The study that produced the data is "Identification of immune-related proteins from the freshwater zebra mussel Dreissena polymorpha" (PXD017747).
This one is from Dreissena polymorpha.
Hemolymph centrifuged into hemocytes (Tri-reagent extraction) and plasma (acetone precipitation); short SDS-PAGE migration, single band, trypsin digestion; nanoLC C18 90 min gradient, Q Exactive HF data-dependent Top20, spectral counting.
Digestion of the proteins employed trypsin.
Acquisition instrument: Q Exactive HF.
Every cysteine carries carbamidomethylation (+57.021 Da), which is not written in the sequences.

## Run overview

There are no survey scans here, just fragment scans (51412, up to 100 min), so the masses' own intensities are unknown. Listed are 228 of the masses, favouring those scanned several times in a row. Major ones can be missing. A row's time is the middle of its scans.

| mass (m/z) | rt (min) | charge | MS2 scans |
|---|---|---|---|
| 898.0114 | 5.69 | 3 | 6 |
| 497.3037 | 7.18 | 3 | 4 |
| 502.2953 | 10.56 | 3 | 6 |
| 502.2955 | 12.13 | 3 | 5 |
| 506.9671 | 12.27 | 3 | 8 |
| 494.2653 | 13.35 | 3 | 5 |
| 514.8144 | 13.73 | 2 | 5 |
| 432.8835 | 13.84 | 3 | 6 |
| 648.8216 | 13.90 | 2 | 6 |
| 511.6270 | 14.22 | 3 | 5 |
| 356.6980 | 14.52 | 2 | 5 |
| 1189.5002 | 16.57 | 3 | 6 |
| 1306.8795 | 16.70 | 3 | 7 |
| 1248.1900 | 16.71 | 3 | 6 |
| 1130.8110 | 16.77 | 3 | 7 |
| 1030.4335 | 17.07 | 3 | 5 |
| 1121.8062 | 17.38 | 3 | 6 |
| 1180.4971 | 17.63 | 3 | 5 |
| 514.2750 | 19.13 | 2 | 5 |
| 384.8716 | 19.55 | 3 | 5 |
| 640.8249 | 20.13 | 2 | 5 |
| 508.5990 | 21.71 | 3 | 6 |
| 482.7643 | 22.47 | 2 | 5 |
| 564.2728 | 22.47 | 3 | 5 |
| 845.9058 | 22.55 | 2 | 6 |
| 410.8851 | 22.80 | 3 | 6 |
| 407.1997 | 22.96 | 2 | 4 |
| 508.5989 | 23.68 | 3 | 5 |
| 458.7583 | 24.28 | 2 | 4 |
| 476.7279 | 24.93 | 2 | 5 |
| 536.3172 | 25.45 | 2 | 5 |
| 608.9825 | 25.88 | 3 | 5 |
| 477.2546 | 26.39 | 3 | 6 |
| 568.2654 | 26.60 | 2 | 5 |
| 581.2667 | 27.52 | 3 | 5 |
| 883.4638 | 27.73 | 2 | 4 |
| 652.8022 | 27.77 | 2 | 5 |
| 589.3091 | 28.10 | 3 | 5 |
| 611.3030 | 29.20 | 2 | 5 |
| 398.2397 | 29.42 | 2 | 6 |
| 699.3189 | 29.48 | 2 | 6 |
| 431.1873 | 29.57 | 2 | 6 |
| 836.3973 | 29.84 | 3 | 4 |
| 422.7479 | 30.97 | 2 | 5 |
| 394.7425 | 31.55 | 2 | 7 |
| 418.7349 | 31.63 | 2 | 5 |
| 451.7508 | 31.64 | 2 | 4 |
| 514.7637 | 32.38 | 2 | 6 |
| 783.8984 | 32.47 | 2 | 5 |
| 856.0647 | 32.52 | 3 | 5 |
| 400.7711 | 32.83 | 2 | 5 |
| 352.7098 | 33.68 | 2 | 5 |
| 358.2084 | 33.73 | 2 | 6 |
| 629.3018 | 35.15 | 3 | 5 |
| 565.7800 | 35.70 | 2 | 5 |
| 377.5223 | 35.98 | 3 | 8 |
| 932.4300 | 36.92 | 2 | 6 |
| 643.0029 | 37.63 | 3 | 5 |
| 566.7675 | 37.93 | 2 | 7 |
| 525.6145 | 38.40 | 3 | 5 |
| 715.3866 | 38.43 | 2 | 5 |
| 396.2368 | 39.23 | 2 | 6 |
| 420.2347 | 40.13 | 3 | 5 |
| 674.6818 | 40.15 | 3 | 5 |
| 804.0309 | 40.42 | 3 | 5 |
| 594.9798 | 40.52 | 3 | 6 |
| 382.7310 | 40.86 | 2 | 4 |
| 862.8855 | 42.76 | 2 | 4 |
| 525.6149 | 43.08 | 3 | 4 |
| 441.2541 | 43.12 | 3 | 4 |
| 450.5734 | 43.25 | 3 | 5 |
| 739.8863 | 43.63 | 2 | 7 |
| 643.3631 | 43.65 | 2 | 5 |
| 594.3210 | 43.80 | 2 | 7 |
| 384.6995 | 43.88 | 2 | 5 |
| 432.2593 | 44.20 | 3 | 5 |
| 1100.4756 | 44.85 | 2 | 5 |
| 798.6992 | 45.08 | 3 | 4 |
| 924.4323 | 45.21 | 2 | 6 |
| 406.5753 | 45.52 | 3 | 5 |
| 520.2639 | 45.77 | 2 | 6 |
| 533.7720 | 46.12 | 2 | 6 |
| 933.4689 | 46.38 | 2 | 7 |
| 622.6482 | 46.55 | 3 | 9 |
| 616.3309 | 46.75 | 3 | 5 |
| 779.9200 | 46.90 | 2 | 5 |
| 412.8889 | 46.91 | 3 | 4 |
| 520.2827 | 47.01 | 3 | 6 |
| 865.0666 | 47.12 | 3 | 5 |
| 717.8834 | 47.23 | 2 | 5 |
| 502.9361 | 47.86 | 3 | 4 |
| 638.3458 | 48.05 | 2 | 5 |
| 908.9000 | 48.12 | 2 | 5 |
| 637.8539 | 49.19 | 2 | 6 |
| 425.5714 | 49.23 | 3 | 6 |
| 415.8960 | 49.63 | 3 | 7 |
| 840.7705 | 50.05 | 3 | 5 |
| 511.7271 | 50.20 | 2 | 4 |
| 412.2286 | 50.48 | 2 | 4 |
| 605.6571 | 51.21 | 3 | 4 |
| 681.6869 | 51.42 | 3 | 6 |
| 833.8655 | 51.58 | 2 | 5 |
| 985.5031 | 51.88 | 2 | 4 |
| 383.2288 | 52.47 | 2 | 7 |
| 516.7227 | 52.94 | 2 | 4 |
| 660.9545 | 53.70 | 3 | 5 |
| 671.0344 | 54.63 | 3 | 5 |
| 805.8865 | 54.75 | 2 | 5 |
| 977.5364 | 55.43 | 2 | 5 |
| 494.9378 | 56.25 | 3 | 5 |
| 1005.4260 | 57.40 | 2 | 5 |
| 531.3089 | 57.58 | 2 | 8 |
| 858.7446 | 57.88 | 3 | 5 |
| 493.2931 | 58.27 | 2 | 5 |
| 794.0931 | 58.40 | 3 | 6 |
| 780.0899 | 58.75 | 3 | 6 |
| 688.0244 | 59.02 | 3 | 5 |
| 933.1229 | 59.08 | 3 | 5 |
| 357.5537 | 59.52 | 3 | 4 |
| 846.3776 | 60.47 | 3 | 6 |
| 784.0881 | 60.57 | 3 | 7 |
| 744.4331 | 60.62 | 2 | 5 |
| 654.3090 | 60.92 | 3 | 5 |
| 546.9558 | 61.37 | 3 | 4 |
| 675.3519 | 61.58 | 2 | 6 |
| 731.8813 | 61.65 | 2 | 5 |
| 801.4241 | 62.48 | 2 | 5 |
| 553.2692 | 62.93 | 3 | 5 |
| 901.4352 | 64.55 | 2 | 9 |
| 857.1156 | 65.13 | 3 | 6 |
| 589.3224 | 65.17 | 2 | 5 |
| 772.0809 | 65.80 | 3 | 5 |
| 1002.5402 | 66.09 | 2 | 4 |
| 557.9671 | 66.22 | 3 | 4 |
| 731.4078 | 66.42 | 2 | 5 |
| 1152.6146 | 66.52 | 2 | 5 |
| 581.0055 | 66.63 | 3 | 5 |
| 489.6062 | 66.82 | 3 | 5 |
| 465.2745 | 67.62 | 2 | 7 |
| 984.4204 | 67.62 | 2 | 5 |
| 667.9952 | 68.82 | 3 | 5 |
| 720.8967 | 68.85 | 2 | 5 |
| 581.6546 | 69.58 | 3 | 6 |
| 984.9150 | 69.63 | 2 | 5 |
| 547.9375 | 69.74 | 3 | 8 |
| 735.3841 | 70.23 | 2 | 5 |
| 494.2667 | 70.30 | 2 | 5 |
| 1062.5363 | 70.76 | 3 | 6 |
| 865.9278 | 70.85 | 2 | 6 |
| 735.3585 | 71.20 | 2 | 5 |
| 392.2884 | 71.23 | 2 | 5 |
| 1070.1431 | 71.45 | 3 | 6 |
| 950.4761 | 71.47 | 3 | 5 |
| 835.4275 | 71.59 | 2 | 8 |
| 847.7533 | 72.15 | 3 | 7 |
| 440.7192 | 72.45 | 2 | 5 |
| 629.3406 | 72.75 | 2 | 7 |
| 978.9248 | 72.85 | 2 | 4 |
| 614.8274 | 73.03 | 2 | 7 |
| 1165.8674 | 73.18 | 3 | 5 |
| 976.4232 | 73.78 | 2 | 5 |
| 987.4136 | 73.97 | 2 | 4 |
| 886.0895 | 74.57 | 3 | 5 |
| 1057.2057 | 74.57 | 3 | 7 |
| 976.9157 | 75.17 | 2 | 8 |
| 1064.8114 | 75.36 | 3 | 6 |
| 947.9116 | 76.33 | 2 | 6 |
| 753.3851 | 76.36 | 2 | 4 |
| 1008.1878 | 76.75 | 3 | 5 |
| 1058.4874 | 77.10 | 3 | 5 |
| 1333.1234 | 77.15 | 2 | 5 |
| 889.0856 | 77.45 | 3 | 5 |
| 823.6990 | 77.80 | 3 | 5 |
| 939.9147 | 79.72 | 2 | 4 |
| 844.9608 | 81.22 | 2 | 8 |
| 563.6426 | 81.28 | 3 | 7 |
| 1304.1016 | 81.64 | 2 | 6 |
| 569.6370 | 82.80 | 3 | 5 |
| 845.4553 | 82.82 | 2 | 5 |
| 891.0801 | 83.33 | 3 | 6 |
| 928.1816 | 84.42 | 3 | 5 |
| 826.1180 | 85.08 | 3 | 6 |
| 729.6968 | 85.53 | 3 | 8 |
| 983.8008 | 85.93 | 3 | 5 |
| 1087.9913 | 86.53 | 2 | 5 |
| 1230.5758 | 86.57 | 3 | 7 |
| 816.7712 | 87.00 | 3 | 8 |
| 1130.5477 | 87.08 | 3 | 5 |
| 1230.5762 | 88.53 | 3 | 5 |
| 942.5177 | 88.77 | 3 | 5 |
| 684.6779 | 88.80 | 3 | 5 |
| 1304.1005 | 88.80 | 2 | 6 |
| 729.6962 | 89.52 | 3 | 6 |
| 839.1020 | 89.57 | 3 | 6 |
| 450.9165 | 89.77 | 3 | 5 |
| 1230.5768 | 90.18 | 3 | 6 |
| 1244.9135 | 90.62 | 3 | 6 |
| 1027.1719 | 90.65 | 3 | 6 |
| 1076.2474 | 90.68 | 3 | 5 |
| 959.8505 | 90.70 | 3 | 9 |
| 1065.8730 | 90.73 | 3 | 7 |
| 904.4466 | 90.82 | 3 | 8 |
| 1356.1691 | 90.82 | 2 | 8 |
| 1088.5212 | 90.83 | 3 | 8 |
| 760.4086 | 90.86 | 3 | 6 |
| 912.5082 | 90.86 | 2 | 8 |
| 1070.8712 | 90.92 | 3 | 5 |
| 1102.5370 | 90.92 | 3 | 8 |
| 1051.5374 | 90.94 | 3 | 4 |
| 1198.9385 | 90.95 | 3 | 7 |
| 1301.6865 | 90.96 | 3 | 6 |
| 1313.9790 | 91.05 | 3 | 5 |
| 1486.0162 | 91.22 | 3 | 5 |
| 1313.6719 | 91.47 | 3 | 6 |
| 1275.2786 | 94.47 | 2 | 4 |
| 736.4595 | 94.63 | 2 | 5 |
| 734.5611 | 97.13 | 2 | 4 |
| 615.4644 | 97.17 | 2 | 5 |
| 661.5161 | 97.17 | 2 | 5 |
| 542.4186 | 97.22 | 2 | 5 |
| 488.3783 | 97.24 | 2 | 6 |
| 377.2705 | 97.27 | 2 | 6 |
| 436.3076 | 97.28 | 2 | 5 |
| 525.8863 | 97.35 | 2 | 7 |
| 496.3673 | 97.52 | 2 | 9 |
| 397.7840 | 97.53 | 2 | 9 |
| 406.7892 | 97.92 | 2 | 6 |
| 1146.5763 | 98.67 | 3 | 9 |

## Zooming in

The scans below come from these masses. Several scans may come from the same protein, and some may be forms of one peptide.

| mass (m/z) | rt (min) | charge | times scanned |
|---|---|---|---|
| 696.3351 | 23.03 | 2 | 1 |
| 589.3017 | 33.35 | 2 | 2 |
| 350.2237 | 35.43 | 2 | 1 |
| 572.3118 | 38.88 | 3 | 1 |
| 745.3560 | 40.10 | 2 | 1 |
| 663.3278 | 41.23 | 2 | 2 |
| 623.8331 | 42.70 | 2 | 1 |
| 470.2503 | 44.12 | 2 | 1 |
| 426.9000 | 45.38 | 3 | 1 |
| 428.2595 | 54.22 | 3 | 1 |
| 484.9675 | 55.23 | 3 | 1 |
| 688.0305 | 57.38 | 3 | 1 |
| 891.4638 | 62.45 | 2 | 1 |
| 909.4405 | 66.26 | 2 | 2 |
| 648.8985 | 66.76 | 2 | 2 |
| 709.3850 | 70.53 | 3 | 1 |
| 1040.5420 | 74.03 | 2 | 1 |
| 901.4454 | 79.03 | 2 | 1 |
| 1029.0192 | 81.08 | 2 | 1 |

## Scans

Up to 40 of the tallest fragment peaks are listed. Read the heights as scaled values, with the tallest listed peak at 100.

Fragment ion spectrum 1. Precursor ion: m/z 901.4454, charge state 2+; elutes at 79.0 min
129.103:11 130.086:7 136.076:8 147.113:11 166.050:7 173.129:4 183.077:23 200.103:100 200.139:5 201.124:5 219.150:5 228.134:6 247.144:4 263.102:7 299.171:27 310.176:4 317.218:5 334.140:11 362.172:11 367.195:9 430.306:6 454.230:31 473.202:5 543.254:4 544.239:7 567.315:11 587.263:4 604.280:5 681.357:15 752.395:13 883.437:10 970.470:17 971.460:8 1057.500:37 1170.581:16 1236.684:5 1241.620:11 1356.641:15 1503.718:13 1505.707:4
Matched peaks: b2 = 200.103, y10 = 1057.500, y4 = 454.230, b3 = 299.171, b2-NH3 = 183.077, y9 = 970.470, y11 = 1170.581, y6 = 681.357, y13 = 1356.641, y7 = 752.395, y14 = 1503.718, FDA internal = 334.140, VFD internal = 362.172, y1-H2O = 129.103, y5 = 567.315, y12 = 1241.620, y1 = 147.113, y8 = 883.437, y3 = 367.195, immonium Y = 136.076, FD internal = 263.102, b5-NH3 = 544.239, y1-NH3 = 130.086, QV internal = 228.134, VF-CO internal = 219.150, LS internal = 201.124, QV-CO internal = 200.139, y2 = 310.176, LS-CO internal = 173.129, b5-H2O = 543.254, VF internal = 247.144
Top hit: AQVFDALSSMANISGYK [99%]
From: proton-translocating NAD(P)(+) transhydrogenase (DPMN_021025, A0A9D4NLI1)

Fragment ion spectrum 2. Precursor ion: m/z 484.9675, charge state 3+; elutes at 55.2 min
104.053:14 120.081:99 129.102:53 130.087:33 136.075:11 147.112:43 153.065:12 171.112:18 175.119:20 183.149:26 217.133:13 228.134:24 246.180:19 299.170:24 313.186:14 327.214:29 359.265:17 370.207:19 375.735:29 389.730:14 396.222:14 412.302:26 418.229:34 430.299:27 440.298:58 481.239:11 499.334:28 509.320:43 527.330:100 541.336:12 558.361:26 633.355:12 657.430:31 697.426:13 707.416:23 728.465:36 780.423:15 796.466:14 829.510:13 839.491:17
Matched peaks: b5 = 527.330, b2-NH3++ = 120.081, b4 = 440.298, y1-H2O = 129.102, b5-H2O = 509.320, y1 = 147.112, y7 = 728.465, y1-NH3 = 130.087, y6 = 657.430, b3 = 327.214, a5 = 499.334, y4 = 430.299, a4 = 412.302, y5 = 558.361, VQ internal = 228.134, AVQ internal = 299.170, b7-H2O = 707.416, y2 = 246.180, AVQA internal = 370.207, VA internal = 171.112, y3 = 359.265, QAL internal = 313.186, b8-H2O++ = 389.730, b8 = 796.466, y8 = 829.510, y5-NH3 = 541.336
Top hit: RVAISPTAVQALVK [99%]
From: proton-translocating NAD(P)(+) transhydrogenase (DPMN_021025, A0A9D4NLI1)

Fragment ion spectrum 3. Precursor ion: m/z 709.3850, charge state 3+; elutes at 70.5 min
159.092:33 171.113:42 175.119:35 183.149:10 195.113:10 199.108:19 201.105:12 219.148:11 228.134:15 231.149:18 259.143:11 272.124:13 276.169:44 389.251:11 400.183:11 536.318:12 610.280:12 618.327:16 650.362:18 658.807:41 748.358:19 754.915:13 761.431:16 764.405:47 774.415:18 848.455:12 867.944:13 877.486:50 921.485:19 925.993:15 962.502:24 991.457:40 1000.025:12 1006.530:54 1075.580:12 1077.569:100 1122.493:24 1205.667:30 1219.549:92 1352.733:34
Matched peaks: y9 = 1077.569, y8 = 1006.530, y7 = 877.486, y6 = 764.405, b2 = 276.169, y1 = 175.119, y11 = 1352.733, y10 = 1205.667, b8 = 921.485, b7 = 774.415, y5 = 650.362, b5 = 618.327, VQ internal = 228.134, b16++ = 925.993, DGV internal = 272.124, y13++ = 754.915, y15-NH3++ = 867.944, y4 = 536.318, VQDG internal = 400.183, y3 = 389.251, b2-NH3 = 259.143
Top hit: KFVQDGVFKAELNNFLTR [99%]
From: 40S ribosomal protein S3 (DPMN_117223, A0A9D4KPG3)

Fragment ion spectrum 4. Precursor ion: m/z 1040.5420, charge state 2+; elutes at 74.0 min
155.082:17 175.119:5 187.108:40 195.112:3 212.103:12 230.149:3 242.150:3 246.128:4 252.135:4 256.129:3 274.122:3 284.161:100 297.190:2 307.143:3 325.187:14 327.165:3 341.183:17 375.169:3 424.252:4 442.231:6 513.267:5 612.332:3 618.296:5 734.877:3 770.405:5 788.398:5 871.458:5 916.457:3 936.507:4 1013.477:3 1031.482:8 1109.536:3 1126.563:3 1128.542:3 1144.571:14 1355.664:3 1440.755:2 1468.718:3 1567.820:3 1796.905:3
Matched peaks: y3 = 284.161, y2 = 187.108, y4 = 341.183, GP internal = 155.082, b10 = 1144.571, LPN internal = 325.187, PN internal = 212.103, b9 = 1031.482, y5 = 442.231, y6 = 513.267, b7 = 788.398, b5 = 618.296, PNIV internal = 424.252, GPP internal = 252.135, y10 = 936.507, a2 = 246.128, b3 = 375.169, b10-H2O = 1126.563, PP internal = 195.112, b8 = 916.457, TGP internal = 256.129, b14 = 1567.820, b12 = 1355.664, b2 = 274.122, b9-H2O = 1013.477, ATGP internal = 327.165, TK internal = 230.149, b13++ = 734.877, IQ internal = 242.150, b17 = 1796.905, y7 = 612.332
Top hit: CITKDGIQDLPNIVATGPPA [99%]
From: Proteasome subunit beta (DPMN_022449, A0A9D4NQJ9)

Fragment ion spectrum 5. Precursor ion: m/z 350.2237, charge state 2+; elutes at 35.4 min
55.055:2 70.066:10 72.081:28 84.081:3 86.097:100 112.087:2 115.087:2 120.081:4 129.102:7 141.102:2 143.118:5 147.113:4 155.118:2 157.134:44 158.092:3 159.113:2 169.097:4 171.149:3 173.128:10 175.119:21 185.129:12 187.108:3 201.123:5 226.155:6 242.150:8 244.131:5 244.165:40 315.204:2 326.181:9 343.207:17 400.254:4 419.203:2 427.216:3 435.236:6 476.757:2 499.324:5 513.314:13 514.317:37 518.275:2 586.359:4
Matched peaks: immonium L/I = 86.097, y2 = 244.165, immonium V = 72.081, immonium P = 70.066, a2 = 173.128, y1-H2O = 129.102, y2-H2O = 226.155, b2 = 201.123, SVG internal = 244.131, y5 = 499.324, y6 = 586.359, SV-H2O internal = 169.097, y4 = 400.254, y1 = 147.113, immonium K-NH3 = 84.081, SV internal = 187.108, SV-CO internal = 159.113
Top hit: LSVGVPK [95%]
From: proton-translocating NAD(P)(+) transhydrogenase (DPMN_021025, A0A9D4NLI1)

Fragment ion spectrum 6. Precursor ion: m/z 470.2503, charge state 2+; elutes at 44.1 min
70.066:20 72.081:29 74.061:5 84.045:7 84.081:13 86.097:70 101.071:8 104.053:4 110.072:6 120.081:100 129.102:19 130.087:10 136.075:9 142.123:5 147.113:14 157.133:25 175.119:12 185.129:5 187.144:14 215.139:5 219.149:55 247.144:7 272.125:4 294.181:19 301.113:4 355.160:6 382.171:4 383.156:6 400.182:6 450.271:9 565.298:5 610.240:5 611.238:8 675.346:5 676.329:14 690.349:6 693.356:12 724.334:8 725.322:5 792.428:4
Matched peaks: immonium F = 120.081, a2 = 219.149, immonium V = 72.081, y2 = 294.181, y1-H2O = 129.102, y6-NH3 = 676.329, y1 = 147.113, immonium K-NH3 = 84.081, y6 = 693.356, y1-NH3 = 130.087, y4 = 450.271, immonium Q = 101.071, b2 = 247.144, immonium Q-NH3 = 84.045, VQDG internal = 400.182, y5 = 565.298, y6-H2O = 675.346, QDG internal = 301.113, y7 = 792.428, DGV internal = 272.125
Top hit: FVQDGVFK [99%]
From: 40S ribosomal protein S3 (DPMN_117223, A0A9D4KPG3)

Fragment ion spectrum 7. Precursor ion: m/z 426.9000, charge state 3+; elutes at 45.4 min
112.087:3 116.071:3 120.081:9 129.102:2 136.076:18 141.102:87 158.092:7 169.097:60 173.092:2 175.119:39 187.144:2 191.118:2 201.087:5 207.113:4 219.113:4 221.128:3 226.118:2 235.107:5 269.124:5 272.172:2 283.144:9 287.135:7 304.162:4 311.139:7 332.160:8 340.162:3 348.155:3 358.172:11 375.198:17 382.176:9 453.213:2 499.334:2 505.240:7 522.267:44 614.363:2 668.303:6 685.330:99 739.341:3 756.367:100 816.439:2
Matched peaks: y1 = 175.119, immonium F = 120.081, y1-NH3 = 158.092, immonium R-NH3 = 112.087, y4 = 499.334, y7 = 816.439, a2 = 187.144, y5 = 614.363, y2 = 272.172
Top hit: LTTFAMDKVPR [90%]
From: proton-translocating NAD(P)(+) transhydrogenase (DPMN_021025, A0A9D4NLI1)

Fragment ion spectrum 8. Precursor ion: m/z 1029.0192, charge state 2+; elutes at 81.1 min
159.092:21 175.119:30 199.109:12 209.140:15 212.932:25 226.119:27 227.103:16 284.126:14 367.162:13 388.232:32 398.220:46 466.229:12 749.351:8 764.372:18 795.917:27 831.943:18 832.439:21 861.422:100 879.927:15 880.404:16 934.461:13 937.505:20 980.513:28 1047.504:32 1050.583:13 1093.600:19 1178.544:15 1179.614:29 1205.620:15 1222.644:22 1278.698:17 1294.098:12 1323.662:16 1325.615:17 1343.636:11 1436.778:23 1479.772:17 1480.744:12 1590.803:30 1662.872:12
Matched peaks: no assignments
Top hit: unknown

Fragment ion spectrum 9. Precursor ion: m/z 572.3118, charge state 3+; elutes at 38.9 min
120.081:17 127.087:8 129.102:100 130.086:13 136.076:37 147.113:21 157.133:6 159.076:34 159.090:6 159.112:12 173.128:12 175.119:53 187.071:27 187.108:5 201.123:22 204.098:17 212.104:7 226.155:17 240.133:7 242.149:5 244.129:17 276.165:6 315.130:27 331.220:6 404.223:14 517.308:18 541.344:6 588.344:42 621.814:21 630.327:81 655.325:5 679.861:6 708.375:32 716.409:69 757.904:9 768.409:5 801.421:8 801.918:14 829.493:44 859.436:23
Matched peaks: y10++ = 630.327, y1 = 175.119, y12++ = 708.375, b2 = 201.123, y10-NH3++ = 621.814, immonium F = 120.081, SVG internal = 244.129, y14++ 13C = 801.918, a2 = 173.128, y13++ = 757.904, y14++ = 801.421, y11++ = 679.861, y2 = 331.220
Top hit: LSVGVPKESFPNERR [99%]
From: proton-translocating NAD(P)(+) transhydrogenase (DPMN_021025, A0A9D4NLI1)

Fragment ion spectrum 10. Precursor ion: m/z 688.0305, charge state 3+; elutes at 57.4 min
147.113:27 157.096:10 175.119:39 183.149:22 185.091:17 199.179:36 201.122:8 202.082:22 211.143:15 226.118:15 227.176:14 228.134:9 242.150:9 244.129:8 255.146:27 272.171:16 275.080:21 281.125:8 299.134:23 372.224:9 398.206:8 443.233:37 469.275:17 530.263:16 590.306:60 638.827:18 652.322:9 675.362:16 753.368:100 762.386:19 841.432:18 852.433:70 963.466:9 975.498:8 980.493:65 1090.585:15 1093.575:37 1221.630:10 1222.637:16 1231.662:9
Matched peaks: y6 = 753.368, y7 = 852.433, y8 = 980.493, y5 = 590.306, y1 = 175.119, y9 = 1093.575, y4 = 443.233, y2-NH3 = 255.146, PSN internal = 299.134, a2 = 183.149, SN internal = 202.082, b8 = 841.432, QIQV internal = 469.275, PS internal = 185.091, y2 = 272.171, y11++ = 675.362, b2 = 211.143, y10 = 1221.630, PS-CO internal = 157.096, y8-NH3 = 963.466, QV internal = 228.134, QI internal = 242.150, PSN-H2O internal = 281.125, DK internal = 244.129
Top hit: LPSNVSDKQIQVYFGNPR [99%]
From: Macro domain-containing protein (DPMN_091325, A0A9D4R0L9)

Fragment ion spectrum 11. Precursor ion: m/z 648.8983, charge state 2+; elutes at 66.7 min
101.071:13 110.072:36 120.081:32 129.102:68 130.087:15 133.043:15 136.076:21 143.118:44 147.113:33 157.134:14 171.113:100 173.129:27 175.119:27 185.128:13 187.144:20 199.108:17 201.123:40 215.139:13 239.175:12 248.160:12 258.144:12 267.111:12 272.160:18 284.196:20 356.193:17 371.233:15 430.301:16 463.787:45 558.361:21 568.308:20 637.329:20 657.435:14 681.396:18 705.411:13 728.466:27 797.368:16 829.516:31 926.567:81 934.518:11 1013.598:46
Relative to scan 2, this peptide measures about 156.10 Da lighter. Recurring here: scan 2's y1, y4, y5, y6, y7 and y8. Shifted by that mass: scan 2's b3 to 171.113 (b2 here), b4 to 284.196 (b3 here), b5 to 371.233 (b4 here).
Matched peaks: b2 = 171.113, y9 = 926.567, y1-H2O = 129.102, y10 = 1013.598, y9++ = 463.787, a2 = 143.118, IS internal = 201.123, y1 = 147.113, y8 = 829.516, IS-CO internal = 173.129, y7 = 728.466, y5 = 558.361, b3 = 284.196, PTAVQA internal = 568.308, AIS internal = 272.160, PT internal = 199.108, y4 = 430.301, y1-NH3 = 130.087, b4 = 371.233, y6 = 657.435, AI-CO internal = 157.134, AI internal = 185.128, immonium Q = 101.071
Top hit: VAISPTAVQALVK [99%]
From: proton-translocating NAD(P)(+) transhydrogenase (DPMN_021025, A0A9D4NLI1)

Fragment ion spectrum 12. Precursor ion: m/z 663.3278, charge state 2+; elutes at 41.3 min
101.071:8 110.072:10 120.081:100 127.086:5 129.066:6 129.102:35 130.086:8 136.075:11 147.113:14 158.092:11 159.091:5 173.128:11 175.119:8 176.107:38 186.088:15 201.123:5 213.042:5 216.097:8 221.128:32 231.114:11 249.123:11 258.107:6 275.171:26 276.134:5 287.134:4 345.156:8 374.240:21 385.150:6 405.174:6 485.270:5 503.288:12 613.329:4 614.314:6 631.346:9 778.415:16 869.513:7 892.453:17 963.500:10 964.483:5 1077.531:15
Matched peaks: immonium F = 120.081, y1-H2O = 129.102, a2 = 221.128, y3 = 275.171, y4 = 374.240, y8 = 892.453, y7 = 778.415, NA internal = 186.088, y10 = 1077.531, y1 = 147.113, y5 = 503.288, NA-CO internal = 158.092, b2 = 249.123, b2-H2O = 231.114, y9 = 963.500, y6 = 631.346, b3-H2O = 345.156, y1-NH3 = 130.086, TN internal = 216.097, immonium Q = 101.071, GA internal = 129.066, y6-NH3 = 614.314, QE internal = 258.107, y5-H2O = 485.270, y2-NH3 = 201.123, FQ internal = 276.134, y6-H2O = 613.329, TNA internal = 287.134
Top hit: FTNANFQEVGAK [99%]
From: proton-translocating NAD(P)(+) transhydrogenase (DPMN_021025, A0A9D4NLI1)

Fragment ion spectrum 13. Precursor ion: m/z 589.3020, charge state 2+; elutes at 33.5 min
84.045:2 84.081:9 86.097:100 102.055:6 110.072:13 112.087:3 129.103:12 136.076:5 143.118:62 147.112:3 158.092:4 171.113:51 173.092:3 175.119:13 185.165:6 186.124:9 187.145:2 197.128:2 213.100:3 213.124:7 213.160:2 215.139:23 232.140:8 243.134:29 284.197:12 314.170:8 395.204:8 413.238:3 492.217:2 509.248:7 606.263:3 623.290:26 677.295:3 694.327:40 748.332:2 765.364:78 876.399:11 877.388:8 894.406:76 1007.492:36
Matched peaks: immonium L/I = 86.097, y7 = 765.364, y8 = 894.406, a2 = 143.118, b2 = 171.113, y6 = 694.327, y9 = 1007.492, IE internal = 243.134, y5 = 623.290, IE-CO internal = 215.139, y1 = 175.119, b3 = 284.197, y8-H2O = 876.399, IEA internal = 314.170, y3 = 395.204, y2 = 232.140, y8-NH3 = 877.388, y4 = 509.248, VI-CO internal = 185.165, immonium E = 102.055, immonium Y = 136.076, y1-NH3 = 158.092, y5-NH3 = 606.263, immonium R-NH3 = 112.087, y6-NH3 = 677.295, b4 = 413.238, immonium E-H2O = 84.045, VI internal = 213.160, y4-NH3 = 492.217, y7-NH3 = 748.332
Top hit: AVIEAANNYGR [99%]
From: proton-translocating NAD(P)(+) transhydrogenase (DPMN_021025, A0A9D4NLI1)

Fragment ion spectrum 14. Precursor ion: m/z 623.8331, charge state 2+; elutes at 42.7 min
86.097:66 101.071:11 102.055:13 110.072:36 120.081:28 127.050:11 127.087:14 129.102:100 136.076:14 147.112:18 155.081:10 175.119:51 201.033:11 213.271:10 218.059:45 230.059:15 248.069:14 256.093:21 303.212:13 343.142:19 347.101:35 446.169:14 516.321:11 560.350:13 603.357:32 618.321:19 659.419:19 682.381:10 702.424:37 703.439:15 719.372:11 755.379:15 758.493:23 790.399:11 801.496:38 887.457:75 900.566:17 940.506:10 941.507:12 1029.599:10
Matched peaks: immonium L/I = 86.097, y1 = 175.119, b2 = 218.059, y7 = 801.496, y6 = 702.424, b3 = 347.101, y5 = 603.357, y8 = 900.566, b4 = 446.169, immonium E = 102.055, y4 = 516.321, y9 = 1029.599
Top hit: GCEVVVSGK(+43.01)LR [85%]
From: 40S ribosomal protein S3 (DPMN_117223, A0A9D4KPG3)

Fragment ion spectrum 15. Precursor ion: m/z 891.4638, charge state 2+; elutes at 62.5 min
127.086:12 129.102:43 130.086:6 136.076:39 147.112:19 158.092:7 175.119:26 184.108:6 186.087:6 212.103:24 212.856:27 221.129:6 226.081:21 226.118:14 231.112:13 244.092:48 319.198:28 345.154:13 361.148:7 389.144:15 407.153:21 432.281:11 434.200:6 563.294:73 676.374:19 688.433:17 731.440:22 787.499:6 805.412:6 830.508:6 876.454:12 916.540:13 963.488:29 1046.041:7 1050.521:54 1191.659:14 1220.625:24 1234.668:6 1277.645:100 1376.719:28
Matched peaks: no assignments
Top hit: unidentified

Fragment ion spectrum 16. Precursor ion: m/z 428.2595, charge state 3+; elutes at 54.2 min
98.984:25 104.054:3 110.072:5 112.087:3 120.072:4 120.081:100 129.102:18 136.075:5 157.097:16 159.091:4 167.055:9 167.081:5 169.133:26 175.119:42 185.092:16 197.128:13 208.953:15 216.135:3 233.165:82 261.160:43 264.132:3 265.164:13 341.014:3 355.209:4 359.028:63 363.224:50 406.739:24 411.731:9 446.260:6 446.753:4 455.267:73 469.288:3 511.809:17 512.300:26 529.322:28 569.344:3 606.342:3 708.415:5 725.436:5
Matched peaks: immonium F = 120.081, a2 = 233.165, y8++ = 455.267, y6++ = 363.224, b2 = 261.160, y1 = 175.119, y4 = 529.322, PV-CO internal = 169.133, y7++ = 406.739, y9++ = 511.809, PS internal = 185.092, PS-CO internal = 157.097, PV internal = 197.128, y4++ = 265.164, y8-H2O++ = 446.260, y6-NH3 = 708.415, y6 = 725.436, PS-H2O internal = 167.081, PTR internal = 355.209, y8-NH3++ = 446.753, immonium R-NH3 = 112.087
Top hit: FLIPSPVPTRR [99%]
From: CSD domain-containing protein (DPMN_026573, A0A9D4LRK7)

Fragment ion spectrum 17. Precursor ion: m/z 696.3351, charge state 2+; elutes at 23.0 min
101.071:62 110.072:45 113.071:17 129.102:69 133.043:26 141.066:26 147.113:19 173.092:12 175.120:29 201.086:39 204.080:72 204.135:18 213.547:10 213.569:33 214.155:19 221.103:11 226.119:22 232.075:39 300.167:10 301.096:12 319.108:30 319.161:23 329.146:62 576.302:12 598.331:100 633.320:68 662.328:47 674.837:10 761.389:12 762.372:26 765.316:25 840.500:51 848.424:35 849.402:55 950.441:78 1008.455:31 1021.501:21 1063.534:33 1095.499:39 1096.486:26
Matched peaks: y10 = 950.441, y1-H2O = 129.102, y7 = 633.320, immonium Q = 101.071, b3 = 329.146, y9 = 849.402, b2 = 201.086, y11 = 1063.534, y8 = 762.372, y1 = 147.113, a2 = 173.092, y6 = 576.302
Top hit: AEQITSEGPSASSK [99%]
From: Macro domain-containing protein (DPMN_091325, A0A9D4R0L9)

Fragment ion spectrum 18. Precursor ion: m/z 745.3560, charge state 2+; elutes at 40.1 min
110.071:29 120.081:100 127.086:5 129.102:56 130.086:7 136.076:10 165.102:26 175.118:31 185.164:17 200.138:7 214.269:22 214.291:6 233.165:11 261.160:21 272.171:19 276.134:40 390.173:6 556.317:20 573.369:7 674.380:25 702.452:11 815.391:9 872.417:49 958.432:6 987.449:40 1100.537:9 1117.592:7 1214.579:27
Matched peaks: immonium F = 120.081, y9 = 872.417, y10 = 987.449, b2 = 276.134, y1 = 175.118, y12 = 1214.579, y5 = 556.317, y2 = 272.171, y11 = 1100.537, y8 = 815.391, b3 = 390.173
Top hit: FQNLDGGSDANVPR [99%]
From: Macro domain-containing protein (DPMN_091325, A0A9D4R0L9)

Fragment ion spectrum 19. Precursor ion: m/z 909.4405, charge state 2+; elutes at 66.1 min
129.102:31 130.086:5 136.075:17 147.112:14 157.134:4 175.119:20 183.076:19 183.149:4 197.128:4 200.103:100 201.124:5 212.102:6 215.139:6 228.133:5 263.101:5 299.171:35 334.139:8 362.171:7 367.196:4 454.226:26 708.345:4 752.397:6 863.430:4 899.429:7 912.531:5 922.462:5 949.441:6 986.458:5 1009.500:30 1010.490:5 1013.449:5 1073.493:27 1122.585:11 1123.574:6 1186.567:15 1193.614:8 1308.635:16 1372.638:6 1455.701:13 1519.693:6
Compared with scan 1, the neutral mass is about 15.99 Da heavier. The peaks in common include that scan's b2, b3, y1, y3, y4 and y7. Shifted by that mass: scan 1's y8 to 899.429, y9 to 986.458, y10 to 1073.493, y11 to 1186.567, y13 to 1372.638.
Matched peaks: b2 = 200.103, b3 = 299.171, y1-H2O = 129.102, y10 = 1073.493, y4 = 454.226, b2-NH3 = 183.076, immonium Y = 136.075, y13-CH4SO = 1308.635, y11 = 1186.567, y1 = 147.112, y14-CH4SO = 1455.701, FDA internal = 334.139, y12-CH4SO = 1193.614, y8 = 899.429, VFD internal = 362.171, y7 = 752.397, y14 = 1519.693, y13 = 1372.638, FD internal = 263.101, y9-CH4SO = 922.462, y9 = 986.458, LS internal = 201.124, QV internal = 228.133, y1-NH3 = 130.086, y3 = 367.196
Top hit: AQVFDALSSM(+15.99)ANISGYK [99%]
From: proton-translocating NAD(P)(+) transhydrogenase (DPMN_021025, A0A9D4NLI1)

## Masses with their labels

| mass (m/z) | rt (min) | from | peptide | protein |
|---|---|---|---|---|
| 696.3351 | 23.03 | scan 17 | AEQITSEGPSASSK | Macro domain-containing protein (A0A9D4R0L9) |
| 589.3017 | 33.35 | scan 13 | AVIEAANNYGR | proton-translocating NAD(P)(+) transhydrogenase (A0A9D4NLI1) |
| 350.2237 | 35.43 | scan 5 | LSVGVPK | proton-translocating NAD(P)(+) transhydrogenase (A0A9D4NLI1) |
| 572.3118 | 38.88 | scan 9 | LSVGVPKESFPNERR | proton-translocating NAD(P)(+) transhydrogenase (A0A9D4NLI1) |
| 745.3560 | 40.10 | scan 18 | FQNLDGGSDANVPR | Macro domain-containing protein (A0A9D4R0L9) |
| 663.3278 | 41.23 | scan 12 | FTNANFQEVGAK | proton-translocating NAD(P)(+) transhydrogenase (A0A9D4NLI1) |
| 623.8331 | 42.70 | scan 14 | GCEVVVSGK(+43.01)LR | 40S ribosomal protein S3 (A0A9D4KPG3) |
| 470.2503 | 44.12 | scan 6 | FVQDGVFK | 40S ribosomal protein S3 (A0A9D4KPG3) |
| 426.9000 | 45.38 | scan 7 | LTTFAMDKVPR | proton-translocating NAD(P)(+) transhydrogenase (A0A9D4NLI1) |
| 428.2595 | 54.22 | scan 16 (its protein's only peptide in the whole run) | FLIPSPVPTRR | CSD domain-containing protein (A0A9D4LRK7) (rests on one peptide) |
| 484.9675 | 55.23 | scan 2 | RVAISPTAVQALVK | proton-translocating NAD(P)(+) transhydrogenase (A0A9D4NLI1) |
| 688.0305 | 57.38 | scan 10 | LPSNVSDKQIQVYFGNPR | Macro domain-containing protein (A0A9D4R0L9) |
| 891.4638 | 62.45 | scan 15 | unlabelled | - |
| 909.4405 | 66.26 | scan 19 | AQVFDALSSM(+15.99)ANISGYK | proton-translocating NAD(P)(+) transhydrogenase (A0A9D4NLI1) |
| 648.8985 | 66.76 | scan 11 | VAISPTAVQALVK | proton-translocating NAD(P)(+) transhydrogenase (A0A9D4NLI1) |
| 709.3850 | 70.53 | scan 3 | KFVQDGVFKAELNNFLTR | 40S ribosomal protein S3 (A0A9D4KPG3) |
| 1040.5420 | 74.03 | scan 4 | CITKDGIQDLPNIVATGPPA | Proteasome subunit beta (A0A9D4NQJ9) |
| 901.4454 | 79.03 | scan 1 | AQVFDALSSMANISGYK | proton-translocating NAD(P)(+) transhydrogenase (A0A9D4NLI1) |
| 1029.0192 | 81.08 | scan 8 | unlabelled | - |

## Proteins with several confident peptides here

- Scans 1, 2, 5, 7, 9, 11, 12, 13 and 19: 8 peptides of proton-translocating NAD(P)(+) transhydrogenase (DPMN_021025, A0A9D4NLI1). These scans cover residues 55-82, 99-110, 164-174 and 178-205 of its 214 residues.
- Scans 3, 6 and 14: 3 peptides of 40S ribosomal protein S3 (DPMN_117223, A0A9D4KPG3). These scans cover residues 10-27 and 133-143 of its 243 residues.
- Scans 10, 17 and 18: 3 peptides of Macro domain-containing protein (DPMN_091325, A0A9D4R0L9). These scans cover residues 9-26, 163-176 and 652-665 of its 828 residues.